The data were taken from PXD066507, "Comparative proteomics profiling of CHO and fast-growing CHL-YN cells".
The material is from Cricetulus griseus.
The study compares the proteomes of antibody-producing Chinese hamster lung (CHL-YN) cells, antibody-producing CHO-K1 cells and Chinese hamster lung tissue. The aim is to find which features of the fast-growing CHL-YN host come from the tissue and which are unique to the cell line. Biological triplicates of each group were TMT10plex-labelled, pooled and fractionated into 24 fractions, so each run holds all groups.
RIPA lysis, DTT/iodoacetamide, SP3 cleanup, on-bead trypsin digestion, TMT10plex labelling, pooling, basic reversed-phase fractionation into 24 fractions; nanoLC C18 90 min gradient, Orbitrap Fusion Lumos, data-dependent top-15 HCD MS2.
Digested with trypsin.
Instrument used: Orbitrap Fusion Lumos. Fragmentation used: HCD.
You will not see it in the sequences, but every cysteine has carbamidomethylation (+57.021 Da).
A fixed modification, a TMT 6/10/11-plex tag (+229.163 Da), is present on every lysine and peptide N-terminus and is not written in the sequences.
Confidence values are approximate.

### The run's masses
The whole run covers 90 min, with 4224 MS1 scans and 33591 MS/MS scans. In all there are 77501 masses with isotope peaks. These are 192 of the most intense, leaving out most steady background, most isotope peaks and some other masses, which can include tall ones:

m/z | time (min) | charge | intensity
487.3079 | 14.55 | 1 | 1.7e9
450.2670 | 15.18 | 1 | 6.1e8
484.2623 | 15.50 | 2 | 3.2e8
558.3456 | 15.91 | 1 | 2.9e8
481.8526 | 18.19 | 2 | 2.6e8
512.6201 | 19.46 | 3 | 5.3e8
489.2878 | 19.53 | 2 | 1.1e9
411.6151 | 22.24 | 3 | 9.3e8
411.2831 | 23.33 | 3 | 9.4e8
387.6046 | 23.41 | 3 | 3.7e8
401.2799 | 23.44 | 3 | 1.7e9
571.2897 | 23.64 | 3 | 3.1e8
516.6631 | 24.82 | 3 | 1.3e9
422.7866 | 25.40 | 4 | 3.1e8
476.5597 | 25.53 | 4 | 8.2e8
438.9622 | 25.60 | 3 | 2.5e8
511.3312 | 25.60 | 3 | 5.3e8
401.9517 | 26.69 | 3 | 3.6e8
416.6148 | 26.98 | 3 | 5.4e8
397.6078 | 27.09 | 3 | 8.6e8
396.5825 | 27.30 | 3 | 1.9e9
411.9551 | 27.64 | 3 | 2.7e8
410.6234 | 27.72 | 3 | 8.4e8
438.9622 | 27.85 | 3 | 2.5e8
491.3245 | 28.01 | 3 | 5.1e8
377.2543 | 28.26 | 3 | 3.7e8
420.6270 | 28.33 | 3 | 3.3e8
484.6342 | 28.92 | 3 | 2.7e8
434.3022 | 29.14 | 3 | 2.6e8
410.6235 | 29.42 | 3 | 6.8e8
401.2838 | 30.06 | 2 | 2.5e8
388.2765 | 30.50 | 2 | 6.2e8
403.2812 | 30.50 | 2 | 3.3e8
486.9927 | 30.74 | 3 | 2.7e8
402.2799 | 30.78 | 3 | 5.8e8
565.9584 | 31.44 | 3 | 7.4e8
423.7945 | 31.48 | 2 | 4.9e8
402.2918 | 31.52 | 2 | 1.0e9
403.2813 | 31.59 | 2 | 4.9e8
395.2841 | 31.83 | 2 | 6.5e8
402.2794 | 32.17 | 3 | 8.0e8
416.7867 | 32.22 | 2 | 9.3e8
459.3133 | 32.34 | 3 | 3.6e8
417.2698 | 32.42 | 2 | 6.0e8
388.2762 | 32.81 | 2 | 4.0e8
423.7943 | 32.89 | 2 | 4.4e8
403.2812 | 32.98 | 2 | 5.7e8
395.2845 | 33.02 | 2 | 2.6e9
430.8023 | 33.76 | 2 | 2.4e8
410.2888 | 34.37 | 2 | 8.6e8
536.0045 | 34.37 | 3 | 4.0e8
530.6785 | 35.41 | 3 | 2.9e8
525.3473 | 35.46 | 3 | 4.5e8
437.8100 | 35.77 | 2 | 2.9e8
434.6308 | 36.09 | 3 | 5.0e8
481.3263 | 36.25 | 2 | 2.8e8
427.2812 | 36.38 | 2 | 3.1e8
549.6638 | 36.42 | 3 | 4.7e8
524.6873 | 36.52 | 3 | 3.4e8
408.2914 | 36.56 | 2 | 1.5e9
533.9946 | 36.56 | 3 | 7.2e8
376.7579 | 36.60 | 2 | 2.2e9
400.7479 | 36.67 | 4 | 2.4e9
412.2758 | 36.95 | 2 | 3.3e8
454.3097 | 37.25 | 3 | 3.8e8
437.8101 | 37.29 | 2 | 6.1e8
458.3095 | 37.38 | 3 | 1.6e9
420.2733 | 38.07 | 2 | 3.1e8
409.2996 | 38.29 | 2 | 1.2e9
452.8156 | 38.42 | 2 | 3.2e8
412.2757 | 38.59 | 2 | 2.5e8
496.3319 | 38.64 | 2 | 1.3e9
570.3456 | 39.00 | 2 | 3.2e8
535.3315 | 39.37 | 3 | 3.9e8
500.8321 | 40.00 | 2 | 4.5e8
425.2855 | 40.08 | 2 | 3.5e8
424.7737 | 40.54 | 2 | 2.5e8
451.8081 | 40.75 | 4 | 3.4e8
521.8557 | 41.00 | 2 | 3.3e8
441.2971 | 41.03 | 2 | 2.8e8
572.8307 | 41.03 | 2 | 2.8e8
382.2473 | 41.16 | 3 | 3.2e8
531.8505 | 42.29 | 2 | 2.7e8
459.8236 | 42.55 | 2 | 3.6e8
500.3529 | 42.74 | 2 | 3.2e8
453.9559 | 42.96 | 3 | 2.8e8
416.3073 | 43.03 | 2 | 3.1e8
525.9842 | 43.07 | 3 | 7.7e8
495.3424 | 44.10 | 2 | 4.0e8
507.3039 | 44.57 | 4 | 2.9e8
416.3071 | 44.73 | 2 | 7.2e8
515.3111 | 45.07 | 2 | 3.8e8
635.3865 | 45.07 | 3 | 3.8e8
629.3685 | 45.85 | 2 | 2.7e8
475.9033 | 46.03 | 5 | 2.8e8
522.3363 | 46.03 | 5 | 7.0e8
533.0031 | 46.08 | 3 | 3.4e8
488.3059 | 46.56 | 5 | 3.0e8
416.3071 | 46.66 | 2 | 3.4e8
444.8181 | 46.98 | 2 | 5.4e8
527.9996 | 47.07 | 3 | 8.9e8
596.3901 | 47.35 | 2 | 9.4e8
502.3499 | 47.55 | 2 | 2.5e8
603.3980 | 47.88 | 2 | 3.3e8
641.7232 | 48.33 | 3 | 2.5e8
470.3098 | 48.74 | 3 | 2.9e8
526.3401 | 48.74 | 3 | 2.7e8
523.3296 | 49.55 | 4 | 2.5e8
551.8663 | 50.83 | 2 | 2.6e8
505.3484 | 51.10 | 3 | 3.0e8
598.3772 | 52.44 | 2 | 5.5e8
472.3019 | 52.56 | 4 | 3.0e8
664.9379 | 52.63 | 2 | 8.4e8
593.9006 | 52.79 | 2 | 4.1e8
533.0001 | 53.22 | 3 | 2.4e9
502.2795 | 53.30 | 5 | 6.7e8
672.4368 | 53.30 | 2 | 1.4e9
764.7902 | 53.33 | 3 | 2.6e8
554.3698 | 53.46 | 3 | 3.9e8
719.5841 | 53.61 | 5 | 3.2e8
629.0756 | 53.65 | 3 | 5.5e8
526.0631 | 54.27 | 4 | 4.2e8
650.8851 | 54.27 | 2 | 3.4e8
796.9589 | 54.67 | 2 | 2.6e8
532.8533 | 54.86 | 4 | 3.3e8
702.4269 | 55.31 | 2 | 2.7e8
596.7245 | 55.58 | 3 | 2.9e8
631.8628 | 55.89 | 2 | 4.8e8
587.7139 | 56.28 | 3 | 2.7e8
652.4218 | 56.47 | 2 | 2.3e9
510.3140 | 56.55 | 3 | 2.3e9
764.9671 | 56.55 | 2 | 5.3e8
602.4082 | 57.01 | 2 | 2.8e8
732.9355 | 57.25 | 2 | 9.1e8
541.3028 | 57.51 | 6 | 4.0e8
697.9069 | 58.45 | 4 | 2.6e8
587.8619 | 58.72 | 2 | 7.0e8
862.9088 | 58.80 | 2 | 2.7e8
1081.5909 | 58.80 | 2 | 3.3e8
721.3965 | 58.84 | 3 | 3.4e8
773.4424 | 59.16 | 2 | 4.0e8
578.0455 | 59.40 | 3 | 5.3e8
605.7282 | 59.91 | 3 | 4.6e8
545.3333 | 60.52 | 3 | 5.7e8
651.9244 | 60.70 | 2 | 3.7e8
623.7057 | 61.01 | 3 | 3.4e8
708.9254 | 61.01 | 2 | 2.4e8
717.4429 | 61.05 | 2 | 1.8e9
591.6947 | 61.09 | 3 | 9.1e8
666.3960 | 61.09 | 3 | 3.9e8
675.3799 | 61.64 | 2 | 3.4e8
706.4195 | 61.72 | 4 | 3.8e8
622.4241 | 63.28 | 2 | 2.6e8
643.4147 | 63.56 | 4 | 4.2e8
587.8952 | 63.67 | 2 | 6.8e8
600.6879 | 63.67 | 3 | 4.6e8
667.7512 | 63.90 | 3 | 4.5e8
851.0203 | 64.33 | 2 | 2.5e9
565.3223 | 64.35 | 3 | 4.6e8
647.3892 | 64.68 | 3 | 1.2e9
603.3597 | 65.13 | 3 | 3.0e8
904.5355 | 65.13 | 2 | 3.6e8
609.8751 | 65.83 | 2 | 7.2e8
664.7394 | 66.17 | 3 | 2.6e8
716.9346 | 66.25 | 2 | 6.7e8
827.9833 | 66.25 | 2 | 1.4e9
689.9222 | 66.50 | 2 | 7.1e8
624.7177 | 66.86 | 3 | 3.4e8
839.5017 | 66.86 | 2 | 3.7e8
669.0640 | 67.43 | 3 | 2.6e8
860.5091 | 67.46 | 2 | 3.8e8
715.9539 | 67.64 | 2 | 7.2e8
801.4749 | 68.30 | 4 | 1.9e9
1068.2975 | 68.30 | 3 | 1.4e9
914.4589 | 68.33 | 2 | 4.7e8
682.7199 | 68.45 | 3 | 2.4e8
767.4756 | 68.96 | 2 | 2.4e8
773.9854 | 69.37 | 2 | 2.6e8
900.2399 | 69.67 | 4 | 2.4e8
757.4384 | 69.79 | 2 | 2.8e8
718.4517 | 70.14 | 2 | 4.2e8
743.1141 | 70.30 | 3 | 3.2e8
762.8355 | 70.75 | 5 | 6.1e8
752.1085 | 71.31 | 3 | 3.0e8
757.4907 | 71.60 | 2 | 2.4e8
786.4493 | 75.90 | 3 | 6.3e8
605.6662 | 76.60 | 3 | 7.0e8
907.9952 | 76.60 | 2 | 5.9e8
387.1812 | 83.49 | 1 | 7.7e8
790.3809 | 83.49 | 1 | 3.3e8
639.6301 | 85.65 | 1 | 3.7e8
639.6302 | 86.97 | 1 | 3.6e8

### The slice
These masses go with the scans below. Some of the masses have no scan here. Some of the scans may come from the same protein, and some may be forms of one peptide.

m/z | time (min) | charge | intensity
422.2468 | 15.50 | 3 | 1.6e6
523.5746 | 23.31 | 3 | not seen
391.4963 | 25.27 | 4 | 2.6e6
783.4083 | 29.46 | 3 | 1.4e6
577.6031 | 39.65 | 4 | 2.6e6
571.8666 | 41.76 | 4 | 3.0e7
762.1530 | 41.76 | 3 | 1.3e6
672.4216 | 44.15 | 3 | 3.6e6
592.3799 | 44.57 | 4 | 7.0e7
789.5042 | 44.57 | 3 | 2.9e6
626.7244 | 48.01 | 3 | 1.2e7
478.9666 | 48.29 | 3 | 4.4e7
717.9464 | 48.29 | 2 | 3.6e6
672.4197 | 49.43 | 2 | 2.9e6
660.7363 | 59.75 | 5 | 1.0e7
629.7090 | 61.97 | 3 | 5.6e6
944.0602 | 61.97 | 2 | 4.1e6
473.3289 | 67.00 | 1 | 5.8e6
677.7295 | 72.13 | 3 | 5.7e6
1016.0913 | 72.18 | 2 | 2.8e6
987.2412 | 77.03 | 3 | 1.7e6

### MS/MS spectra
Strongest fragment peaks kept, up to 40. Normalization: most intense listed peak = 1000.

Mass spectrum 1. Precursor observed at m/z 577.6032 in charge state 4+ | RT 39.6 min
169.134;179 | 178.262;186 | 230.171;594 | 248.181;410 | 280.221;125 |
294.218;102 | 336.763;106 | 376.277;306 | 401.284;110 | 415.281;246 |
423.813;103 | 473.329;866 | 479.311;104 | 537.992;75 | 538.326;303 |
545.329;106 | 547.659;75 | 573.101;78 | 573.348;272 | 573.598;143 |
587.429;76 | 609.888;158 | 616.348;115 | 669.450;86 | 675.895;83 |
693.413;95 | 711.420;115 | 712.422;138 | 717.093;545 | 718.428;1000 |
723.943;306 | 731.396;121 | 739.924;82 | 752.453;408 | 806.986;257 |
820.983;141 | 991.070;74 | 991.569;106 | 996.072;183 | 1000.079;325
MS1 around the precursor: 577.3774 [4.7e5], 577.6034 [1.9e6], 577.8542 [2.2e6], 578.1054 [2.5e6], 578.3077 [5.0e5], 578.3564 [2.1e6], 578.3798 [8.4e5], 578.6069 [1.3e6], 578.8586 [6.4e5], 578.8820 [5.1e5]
Fragment ions: 376.277 y1; 423.813 y3(2+); 675.895 y7(2+); 739.924 y8(2+); 587.429 b1; 294.218 b1(2+); 415.281 b3(2+); 479.311 b4(2+); 616.348 b6(2+); 731.396 b8(2+); 573.101 parent-H2O(4+); 573.348 parent-NH3(4+); 230.171 whole tag; 573.598 parent-NH3(4+)+i
Best candidate: KLEQCNTELKK - confident
Protein: Structural maintenance of chromosomes protein (Smc3, A0A9J7FPC2)

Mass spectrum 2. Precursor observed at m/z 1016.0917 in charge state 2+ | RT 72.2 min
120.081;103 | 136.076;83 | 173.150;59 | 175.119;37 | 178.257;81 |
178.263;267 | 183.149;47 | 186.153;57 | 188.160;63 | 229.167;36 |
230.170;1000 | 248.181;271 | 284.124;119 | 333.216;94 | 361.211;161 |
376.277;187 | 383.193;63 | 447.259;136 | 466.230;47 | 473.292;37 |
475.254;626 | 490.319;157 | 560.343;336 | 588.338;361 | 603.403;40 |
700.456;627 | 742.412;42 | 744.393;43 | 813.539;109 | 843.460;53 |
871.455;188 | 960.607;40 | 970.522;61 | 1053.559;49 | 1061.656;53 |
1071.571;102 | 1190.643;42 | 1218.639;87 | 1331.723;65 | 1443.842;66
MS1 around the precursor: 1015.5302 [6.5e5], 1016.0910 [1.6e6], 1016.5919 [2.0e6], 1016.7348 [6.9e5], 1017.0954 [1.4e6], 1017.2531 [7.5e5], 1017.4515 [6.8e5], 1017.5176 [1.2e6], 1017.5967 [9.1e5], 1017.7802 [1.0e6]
Fragment ions: 376.277 y1; 490.319 y2; 603.403 y3; 700.456 y4; 813.539 y5; 960.607 y6; 1061.656 y7; 1443.842 y11; 361.211 b1; 475.254 b2; 588.338 b3; 742.412 b5; 871.455 b6; 970.522 b7; 1071.571 b8; 1218.639 b9; 1331.723 b10; 473.292 y2-NH3; 1053.559 b8-H2O; 333.216 a1; 447.259 a2; 560.343 a3; 843.460 a6; 1190.643 a9; 284.124 int(PGE); 383.193 int(PGEV); 120.081 imm(F); 230.170 whole tag
Best candidate: MNLPGEVTFLPLNK - confident
Protein: Structural maintenance of chromosomes protein (Smc3, A0A9J7FPC2)

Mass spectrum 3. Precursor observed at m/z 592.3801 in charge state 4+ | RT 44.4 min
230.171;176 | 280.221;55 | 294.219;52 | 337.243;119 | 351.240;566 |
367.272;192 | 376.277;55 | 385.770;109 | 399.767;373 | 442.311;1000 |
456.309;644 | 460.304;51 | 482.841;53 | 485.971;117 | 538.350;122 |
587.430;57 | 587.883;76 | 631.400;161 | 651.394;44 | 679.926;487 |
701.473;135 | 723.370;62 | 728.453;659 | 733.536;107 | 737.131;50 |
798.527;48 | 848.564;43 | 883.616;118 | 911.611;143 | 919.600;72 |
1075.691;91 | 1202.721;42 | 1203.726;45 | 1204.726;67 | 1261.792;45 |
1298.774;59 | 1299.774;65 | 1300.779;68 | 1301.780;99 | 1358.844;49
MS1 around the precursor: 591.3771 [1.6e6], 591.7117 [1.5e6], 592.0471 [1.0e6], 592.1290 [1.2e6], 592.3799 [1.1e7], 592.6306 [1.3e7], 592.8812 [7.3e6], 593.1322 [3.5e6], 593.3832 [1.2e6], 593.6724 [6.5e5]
Fragment ions: 376.277 y1; 733.536 y2; 367.272 y2(2+); 848.564 y3; 919.600 y4; 460.304 y4(2+); 1075.691 y6; 538.350 y6(2+); 587.883 y7(2+); 1261.792 y8; 631.400 y8(2+); 1358.844 y9; 679.926 y9(2+); 728.453 y10(2+); 485.971 y10(3+); 587.430 b1; 294.219 b1(2+); 701.473 b2; 351.240 b2(2+); 798.527 b3; 399.767 b3(2+); 911.611 b4; 456.309 b4(2+); 883.616 a4; 230.171 whole tag
Best candidate: KNPLPPSVGVADKK - confident
Protein: Plasminogen activator inhibitor 1 RNA-binding protein isoform X2 (Serbp1, A0A8C2MCV4)

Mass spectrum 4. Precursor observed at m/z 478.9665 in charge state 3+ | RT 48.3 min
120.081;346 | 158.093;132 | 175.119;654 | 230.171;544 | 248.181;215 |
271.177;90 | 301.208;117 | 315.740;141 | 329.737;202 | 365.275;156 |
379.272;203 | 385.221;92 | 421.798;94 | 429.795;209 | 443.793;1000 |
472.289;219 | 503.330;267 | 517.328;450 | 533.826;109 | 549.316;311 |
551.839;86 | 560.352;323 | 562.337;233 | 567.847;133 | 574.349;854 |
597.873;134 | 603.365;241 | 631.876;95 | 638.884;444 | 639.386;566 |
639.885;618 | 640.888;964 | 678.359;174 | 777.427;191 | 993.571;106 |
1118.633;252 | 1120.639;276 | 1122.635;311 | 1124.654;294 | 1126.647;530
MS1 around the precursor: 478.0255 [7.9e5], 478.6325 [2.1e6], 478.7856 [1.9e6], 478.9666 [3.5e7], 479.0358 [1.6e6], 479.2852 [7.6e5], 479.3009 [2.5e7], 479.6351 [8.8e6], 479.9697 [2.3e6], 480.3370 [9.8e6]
Fragment ions: 175.119 y1; 549.316 y4; 678.359 y5; 777.427 y6; 567.847 y7(2+); 301.208 b1; 329.737 b2(2+); 379.272 b3(2+); 443.793 b4(2+); 517.328 b5(2+); 574.349 b6(2+); 158.093 y1-NH3; 271.177 y2-NH3; 385.221 y3-NH3; 120.081 imm(F); 230.171 whole tag
Best candidate: AKVEFNIR - confident
Protein: Plasminogen activator inhibitor 1 RNA-binding protein isoform X2 (Serbp1, A0A8C2MCV4)

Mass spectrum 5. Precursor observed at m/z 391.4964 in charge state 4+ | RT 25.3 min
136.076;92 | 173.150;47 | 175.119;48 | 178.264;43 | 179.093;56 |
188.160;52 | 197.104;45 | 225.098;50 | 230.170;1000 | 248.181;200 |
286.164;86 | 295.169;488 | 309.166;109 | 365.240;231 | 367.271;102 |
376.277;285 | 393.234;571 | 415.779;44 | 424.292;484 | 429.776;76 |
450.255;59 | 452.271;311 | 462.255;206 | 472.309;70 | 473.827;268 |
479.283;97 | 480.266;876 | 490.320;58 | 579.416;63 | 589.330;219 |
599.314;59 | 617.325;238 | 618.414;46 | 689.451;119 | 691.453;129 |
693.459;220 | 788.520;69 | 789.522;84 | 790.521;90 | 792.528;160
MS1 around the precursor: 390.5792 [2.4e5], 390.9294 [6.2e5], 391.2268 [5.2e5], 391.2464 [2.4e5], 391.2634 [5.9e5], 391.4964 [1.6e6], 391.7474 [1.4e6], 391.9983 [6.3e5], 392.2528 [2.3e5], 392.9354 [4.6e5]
Fragment ions: 376.277 y1; 367.271 y2(2+); 424.292 y3(2+); 473.827 y4(2+); 393.234 b1; 480.266 b2; 617.325 b3; 309.166 b3(2+); 415.779 y3-NH3(2+); 462.255 b2-H2O; 599.314 b3-H2O; 365.240 a1; 452.271 a2; 589.330 a3; 197.104 int(SH-CO); 225.098 int(SH); 472.309 int(NK); 136.076 imm(Y); 230.170 whole tag
Best candidate: YSHVNKK - confident
Protein: Structural maintenance of chromosomes protein (Smc3, A0A9J7FPC2)

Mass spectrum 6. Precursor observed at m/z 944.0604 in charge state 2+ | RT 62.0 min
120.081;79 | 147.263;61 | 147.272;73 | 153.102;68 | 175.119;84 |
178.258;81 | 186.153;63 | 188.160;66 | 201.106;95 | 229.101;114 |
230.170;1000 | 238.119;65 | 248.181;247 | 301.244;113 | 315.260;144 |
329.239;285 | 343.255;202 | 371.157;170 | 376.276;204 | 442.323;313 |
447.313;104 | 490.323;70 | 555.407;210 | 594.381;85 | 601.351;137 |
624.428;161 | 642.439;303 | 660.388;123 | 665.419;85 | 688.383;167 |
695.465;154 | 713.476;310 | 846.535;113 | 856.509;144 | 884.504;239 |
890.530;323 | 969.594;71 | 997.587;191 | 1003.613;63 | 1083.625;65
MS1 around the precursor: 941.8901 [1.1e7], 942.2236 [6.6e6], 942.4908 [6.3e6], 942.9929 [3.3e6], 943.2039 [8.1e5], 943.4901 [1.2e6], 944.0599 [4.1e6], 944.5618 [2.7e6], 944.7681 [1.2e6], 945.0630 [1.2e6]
Fragment ions: 376.276 y1; 447.313 y2; 594.381 y3; 665.419 y4; 890.530 y6; 1003.613 y7; 343.255 b1; 601.351 b4; 688.383 b5; 884.504 b7; 997.587 b8; 315.260 a1; 660.388 a5; 856.509 a7; 969.594 a8; 120.081 imm(F); 230.170 whole tag
Best candidate: LGSNSPVLPQAFAK - confident
Protein: 26S proteasome non-ATPase regulatory subunit 9 (Psmd9, G3H256)

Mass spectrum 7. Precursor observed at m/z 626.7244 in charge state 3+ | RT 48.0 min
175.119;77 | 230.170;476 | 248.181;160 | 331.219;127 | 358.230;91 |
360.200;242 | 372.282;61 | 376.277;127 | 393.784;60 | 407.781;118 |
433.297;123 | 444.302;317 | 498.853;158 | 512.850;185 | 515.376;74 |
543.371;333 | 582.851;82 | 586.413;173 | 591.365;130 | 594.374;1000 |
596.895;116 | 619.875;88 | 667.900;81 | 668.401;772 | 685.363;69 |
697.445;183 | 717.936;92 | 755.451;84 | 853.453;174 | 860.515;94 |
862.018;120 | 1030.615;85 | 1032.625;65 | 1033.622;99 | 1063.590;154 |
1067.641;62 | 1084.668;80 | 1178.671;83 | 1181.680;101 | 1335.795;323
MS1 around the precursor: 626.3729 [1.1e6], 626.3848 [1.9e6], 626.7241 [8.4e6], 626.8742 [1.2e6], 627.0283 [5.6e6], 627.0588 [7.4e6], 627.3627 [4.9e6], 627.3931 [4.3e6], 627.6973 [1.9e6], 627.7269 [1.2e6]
Fragment ions: 376.277 y1; 586.413 y3; 1084.668 y8; 591.365 y9(2+); 619.875 y10(2+); 1335.795 y11; 668.401 y11(2+); 717.936 y12(2+); 331.219 b1; 444.302 b2; 543.371 b3; 697.445 b5; 1067.641 y8-NH3; 582.851 y9-NH3(2+); 515.376 a3; 230.170 whole tag
Best candidate: TLVPGPPGSTRPLK - confident
Protein: peptidylprolyl isomerase (Fkbp8, G3H495)

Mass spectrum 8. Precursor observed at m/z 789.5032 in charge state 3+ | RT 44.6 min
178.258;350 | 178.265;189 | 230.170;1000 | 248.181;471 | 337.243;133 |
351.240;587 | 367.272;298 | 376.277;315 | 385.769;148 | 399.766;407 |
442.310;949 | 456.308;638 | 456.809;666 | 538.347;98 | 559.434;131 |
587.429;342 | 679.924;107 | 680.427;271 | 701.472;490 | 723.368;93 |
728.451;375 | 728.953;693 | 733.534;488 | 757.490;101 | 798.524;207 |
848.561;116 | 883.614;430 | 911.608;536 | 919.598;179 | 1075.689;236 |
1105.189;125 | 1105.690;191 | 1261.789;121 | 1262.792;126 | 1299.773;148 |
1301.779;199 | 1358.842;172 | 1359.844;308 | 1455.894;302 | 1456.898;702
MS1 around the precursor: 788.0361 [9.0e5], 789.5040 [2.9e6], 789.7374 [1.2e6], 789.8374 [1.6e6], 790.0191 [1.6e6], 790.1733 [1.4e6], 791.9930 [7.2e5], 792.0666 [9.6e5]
Same neutral mass as scan 3, at another charge and at about the same time. Shared peaks include scan 3's y3, y4, y6, y6(2+), y8, y9, y9(2+) and y10(2+).
Fragment ions: 376.277 y1; 733.534 y2; 367.272 y2(2+); 848.561 y3; 919.598 y4; 1075.689 y6; 538.347 y6(2+); 1261.789 y8; 1358.842 y9; 679.924 y9(2+); 1455.894 y10; 728.451 y10(2+); 587.429 b1; 701.472 b2; 351.240 b2(2+); 798.524 b3; 399.766 b3(2+); 911.608 b4; 456.308 b4(2+); 559.434 a1; 883.614 a4; 230.170 whole tag; 456.809 b4(2+)+i; 1262.792 y8+i
Best candidate: KNPLPPSVGVADKK - confident
Protein: Plasminogen activator inhibitor 1 RNA-binding protein isoform X2 (Serbp1, A0A8C2MCV4)

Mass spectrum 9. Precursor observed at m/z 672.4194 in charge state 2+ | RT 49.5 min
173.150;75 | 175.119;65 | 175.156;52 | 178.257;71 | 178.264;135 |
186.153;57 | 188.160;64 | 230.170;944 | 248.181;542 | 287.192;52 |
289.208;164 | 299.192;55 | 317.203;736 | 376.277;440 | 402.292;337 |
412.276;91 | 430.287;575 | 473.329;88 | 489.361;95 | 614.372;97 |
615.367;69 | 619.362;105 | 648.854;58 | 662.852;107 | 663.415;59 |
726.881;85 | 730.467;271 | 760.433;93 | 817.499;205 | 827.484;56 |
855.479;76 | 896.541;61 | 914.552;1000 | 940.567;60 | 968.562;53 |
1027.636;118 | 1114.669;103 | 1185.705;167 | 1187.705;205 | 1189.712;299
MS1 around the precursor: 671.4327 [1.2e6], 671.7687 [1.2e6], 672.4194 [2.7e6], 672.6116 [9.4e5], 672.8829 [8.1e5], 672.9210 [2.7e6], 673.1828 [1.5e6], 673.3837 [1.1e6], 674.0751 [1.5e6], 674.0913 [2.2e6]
Fragment ions: 376.277 y1; 489.361 y2; 730.467 y5; 817.499 y6; 914.552 y7; 1027.636 y8; 317.203 b1; 430.287 b2; 614.372 b4; 855.479 b7; 968.562 b8; 896.541 y7-H2O; 412.276 b2-H2O; 289.208 a1; 402.292 a2; 827.484 a7; 940.567 a8; 663.415 parent-H2O(2+); 230.170 whole tag
Best candidate: SLPSGPSLK - confident
Protein: DNA-directed RNA polymerase subunit beta (Polr1b, A0A8C2M4S2)

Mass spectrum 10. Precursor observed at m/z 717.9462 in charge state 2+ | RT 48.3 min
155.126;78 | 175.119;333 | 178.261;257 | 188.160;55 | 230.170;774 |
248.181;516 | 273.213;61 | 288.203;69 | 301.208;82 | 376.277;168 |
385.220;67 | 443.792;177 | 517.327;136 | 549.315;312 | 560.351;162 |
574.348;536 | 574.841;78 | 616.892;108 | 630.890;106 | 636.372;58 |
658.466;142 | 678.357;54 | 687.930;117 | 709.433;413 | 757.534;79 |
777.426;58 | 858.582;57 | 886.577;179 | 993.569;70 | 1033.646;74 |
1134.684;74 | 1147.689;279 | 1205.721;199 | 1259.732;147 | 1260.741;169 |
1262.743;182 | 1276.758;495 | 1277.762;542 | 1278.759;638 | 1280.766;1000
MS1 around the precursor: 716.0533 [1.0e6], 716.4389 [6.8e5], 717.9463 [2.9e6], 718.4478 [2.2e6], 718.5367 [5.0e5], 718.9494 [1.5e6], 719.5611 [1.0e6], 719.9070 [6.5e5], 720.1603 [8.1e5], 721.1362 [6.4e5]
The same neutral mass as scan 4, at another charge and at about the same time. The peaks in common include scan 4's b1, b4(2+), b5(2+), b6(2+), y1, y4, y5 and y6.
Fragment ions: 175.119 y1; 288.203 y2; 549.315 y4; 678.357 y5; 777.426 y6; 1134.684 y7; 301.208 b1; 658.466 b2; 757.534 b3; 886.577 b4; 443.792 b4(2+); 1033.646 b5; 517.327 b5(2+); 1147.689 b6; 574.348 b6(2+); 630.890 b7(2+); 385.220 y3-NH3; 273.213 a1; 858.582 a4; 709.433 parent-NH3(2+); 230.170 whole tag
Best candidate: AKVEFNIR - confident
Protein: Plasminogen activator inhibitor 1 RNA-binding protein isoform X2 (Serbp1, A0A8C2MCV4)

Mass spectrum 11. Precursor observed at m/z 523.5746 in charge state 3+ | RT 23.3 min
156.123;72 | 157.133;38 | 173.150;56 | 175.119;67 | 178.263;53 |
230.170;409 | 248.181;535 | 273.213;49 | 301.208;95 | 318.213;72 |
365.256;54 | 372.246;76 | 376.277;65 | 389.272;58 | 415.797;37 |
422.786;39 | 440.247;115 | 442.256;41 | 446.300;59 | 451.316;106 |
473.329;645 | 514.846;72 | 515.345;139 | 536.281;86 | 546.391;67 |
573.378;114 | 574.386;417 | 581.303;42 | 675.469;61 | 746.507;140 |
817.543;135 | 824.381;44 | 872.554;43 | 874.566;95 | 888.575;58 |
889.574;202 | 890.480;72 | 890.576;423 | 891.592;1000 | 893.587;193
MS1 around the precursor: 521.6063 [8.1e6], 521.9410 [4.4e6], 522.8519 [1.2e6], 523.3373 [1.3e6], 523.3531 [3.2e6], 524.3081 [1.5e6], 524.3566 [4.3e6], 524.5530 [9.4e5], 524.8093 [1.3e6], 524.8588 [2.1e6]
Fragment ions: none
Best candidate: no confident match

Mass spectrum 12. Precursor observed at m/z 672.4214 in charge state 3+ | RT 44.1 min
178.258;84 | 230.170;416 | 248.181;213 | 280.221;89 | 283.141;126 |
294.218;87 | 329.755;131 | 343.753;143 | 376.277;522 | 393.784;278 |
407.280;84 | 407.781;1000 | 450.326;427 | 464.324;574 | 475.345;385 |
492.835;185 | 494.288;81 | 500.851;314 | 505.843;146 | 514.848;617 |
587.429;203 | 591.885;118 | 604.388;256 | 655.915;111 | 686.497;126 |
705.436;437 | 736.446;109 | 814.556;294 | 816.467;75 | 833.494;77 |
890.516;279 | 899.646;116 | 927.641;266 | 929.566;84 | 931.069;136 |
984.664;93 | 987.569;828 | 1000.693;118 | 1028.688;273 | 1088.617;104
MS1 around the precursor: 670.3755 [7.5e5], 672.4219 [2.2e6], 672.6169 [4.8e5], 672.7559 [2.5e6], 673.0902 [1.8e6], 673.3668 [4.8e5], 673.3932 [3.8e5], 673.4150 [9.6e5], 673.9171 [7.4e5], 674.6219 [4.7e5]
Fragment ions: 376.277 y1; 475.345 y2; 604.388 y3; 705.436 y4; 833.494 y5; 890.516 y6; 987.569 y7; 494.288 y7(2+); 1088.617 y8; 587.429 b1; 294.218 b1(2+); 686.497 b2; 343.753 b2(2+); 814.556 b3; 407.781 b3(2+); 927.641 b4; 464.324 b4(2+); 1028.688 b5; 514.848 b5(2+); 591.885 b7(2+); 655.915 b8(2+); 816.467 y5-NH3; 505.843 b5-H2O(2+); 899.646 a4; 1000.693 a5; 283.141 int(PGQ); 230.170 whole tag
Best candidate: KVQLTPGQTEVK - confident
Protein: E3 ubiquitin-protein ligase UBR4 isoform X2 (Ubr4, A0A9J7FF48)

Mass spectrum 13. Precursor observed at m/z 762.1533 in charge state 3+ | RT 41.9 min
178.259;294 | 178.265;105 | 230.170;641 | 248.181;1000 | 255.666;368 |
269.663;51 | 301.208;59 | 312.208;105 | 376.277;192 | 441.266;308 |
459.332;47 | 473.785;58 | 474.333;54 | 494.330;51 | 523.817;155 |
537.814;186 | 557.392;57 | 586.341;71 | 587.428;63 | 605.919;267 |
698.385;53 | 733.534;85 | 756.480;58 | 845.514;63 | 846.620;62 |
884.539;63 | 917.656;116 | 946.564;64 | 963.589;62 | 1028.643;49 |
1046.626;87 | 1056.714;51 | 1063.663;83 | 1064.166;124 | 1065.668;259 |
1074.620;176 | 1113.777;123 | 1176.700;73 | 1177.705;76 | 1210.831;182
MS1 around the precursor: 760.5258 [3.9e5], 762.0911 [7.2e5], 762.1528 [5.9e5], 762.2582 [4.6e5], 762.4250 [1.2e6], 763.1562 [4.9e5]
Fragment ions: 376.277 y1; 733.534 y2; 846.620 y3; 917.656 y4; 459.332 y4(2+); 1113.777 y6; 557.392 y6(2+); 1210.831 y7; 605.919 y7(2+); 587.428 b1; 845.514 b3; 946.564 b4; 473.785 b4(2+); 1074.620 b5; 537.814 b5(2+); 586.341 b6(2+); 1046.626 a5; 756.480 parent-NH3(3+); 230.170 whole tag
Best candidate: KEETQPPVALKK - confident
Protein: Plasminogen activator inhibitor 1 RNA-binding protein isoform X2 (Serbp1, A0A8C2MCV4)

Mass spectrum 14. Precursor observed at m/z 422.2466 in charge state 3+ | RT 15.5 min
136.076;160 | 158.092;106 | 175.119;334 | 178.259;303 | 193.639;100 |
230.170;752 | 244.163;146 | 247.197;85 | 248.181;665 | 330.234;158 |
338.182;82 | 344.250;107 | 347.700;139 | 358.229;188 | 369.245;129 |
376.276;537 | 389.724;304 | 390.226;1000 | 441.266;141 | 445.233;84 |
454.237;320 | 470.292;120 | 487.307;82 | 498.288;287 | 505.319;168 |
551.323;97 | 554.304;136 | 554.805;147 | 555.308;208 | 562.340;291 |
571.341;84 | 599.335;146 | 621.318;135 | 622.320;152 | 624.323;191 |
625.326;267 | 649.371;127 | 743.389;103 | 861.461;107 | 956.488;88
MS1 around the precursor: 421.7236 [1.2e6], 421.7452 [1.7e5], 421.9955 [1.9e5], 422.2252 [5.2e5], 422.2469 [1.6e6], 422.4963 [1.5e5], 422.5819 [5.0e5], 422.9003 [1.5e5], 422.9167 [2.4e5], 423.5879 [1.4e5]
Fragment ions: 376.276 y1; 505.319 y2; 562.340 y3; 649.371 y4; 193.639 b1(2+); 445.233 b6(2+); 487.307 y2-H2O; 498.288 b2-NH3; 599.335 b3-NH3; 743.389 b5-NH3; 230.170 whole tag
Best candidate: RETSGEK - confident
Protein: Structural maintenance of chromosomes protein (Smc3, A0A9J7FPC2)

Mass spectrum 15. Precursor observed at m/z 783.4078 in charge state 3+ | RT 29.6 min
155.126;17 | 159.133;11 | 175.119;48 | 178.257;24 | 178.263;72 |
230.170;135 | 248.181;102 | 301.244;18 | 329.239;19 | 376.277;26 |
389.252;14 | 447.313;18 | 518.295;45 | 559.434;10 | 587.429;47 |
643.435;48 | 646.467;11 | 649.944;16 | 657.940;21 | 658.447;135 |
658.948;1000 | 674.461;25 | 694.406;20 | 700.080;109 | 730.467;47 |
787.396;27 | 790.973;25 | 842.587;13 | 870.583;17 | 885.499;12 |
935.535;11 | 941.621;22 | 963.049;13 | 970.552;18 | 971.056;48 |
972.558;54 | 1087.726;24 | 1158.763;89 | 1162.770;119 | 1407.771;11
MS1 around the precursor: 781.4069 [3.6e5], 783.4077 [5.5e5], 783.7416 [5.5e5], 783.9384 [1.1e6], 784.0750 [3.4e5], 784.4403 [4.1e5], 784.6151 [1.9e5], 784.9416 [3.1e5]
Fragment ions: none
Best candidate: unknown

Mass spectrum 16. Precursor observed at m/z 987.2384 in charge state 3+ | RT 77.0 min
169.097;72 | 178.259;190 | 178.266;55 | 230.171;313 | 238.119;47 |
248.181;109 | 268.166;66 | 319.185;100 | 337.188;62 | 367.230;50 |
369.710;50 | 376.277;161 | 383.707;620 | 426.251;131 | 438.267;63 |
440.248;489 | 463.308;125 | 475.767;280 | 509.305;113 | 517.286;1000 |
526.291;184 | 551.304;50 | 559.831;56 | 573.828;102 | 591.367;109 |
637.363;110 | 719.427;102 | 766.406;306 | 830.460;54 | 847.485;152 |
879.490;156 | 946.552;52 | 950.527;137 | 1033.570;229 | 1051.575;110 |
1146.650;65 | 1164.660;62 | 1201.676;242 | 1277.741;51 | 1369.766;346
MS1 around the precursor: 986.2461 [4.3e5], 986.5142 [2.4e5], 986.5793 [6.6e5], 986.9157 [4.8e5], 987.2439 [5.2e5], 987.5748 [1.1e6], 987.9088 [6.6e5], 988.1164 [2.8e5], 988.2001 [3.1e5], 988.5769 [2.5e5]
Fragment ions: 376.277 y1; 463.308 y2; 591.367 y3; 719.427 y4; 847.485 y5; 946.552 y6; 1201.676 y9; 1369.766 y11; 367.230 b1; 438.267 b2; 509.305 b3; 637.363 b4; 319.185 b4(2+); 766.406 b5; 383.707 b5(2+); 879.490 b6; 440.248 b6(2+); 950.527 b7; 475.767 b7(2+); 1051.575 b8; 526.291 b8(2+); 1164.660 b9; 1277.741 b10; 830.460 y5-NH3; 1146.650 b9-H2O; 573.828 b9-H2O(2+); 169.097 int(PA); 337.188 int(PAPA); 230.171 whole tag
Best candidate: HAAQELATLLLSLPAPASVQQQSK - confident
Protein: E3 ubiquitin-protein ligase UBR4 isoform X2 (Ubr4, A0A9J7FF48)

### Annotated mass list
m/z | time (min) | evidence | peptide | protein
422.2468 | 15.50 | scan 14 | RETSGEK | Smc3
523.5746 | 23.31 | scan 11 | unlabelled | -
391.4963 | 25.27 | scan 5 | YSHVNKK | Smc3
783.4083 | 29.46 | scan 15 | unlabelled | -
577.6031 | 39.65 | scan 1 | KLEQCNTELKK | Smc3
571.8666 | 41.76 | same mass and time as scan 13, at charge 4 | KEETQPPVALKK | Serbp1
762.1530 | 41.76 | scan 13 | KEETQPPVALKK | Serbp1
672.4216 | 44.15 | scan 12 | KVQLTPGQTEVK | Ubr4
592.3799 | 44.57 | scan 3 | KNPLPPSVGVADKK | Serbp1
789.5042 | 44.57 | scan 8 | KNPLPPSVGVADKK | Serbp1
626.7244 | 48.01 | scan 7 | TLVPGPPGSTRPLK | Fkbp8
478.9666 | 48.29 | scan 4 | AKVEFNIR | Serbp1
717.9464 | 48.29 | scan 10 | AKVEFNIR | Serbp1
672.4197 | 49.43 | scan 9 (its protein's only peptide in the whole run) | SLPSGPSLK | Polr1b (rests on one peptide)
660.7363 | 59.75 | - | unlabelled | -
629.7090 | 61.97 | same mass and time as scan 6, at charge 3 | LGSNSPVLPQAFAK | Psmd9
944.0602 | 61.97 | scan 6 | LGSNSPVLPQAFAK | Psmd9
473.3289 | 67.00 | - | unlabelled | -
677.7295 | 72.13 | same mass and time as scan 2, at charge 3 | MNLPGEVTFLPLNK | Smc3
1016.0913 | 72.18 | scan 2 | MNLPGEVTFLPLNK | Smc3
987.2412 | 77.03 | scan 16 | HAAQELATLLLSLPAPASVQQQSK | Ubr4

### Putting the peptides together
- Scans 1, 2, 5 and 14: 4 peptides of Structural maintenance of chromosomes protein (Smc3, A0A9J7FPC2). These scans cover residues 246-252, 579-592 and 968-985 of its 1217 residues.
- Scans 3, 4, 8, 10 and 13: 3 peptides of Plasminogen activator inhibitor 1 RNA-binding protein isoform X2 (Serbp1, A0A8C2MCV4). These scans cover residues 79-103 and 301-308 of its 407 residues.
- Scans 12 and 16: 2 peptides of E3 ubiquitin-protein ligase UBR4 isoform X2 (Ubr4, A0A9J7FF48). These scans cover residues 2513-2536 and 3655-3666 of its 5233 residues.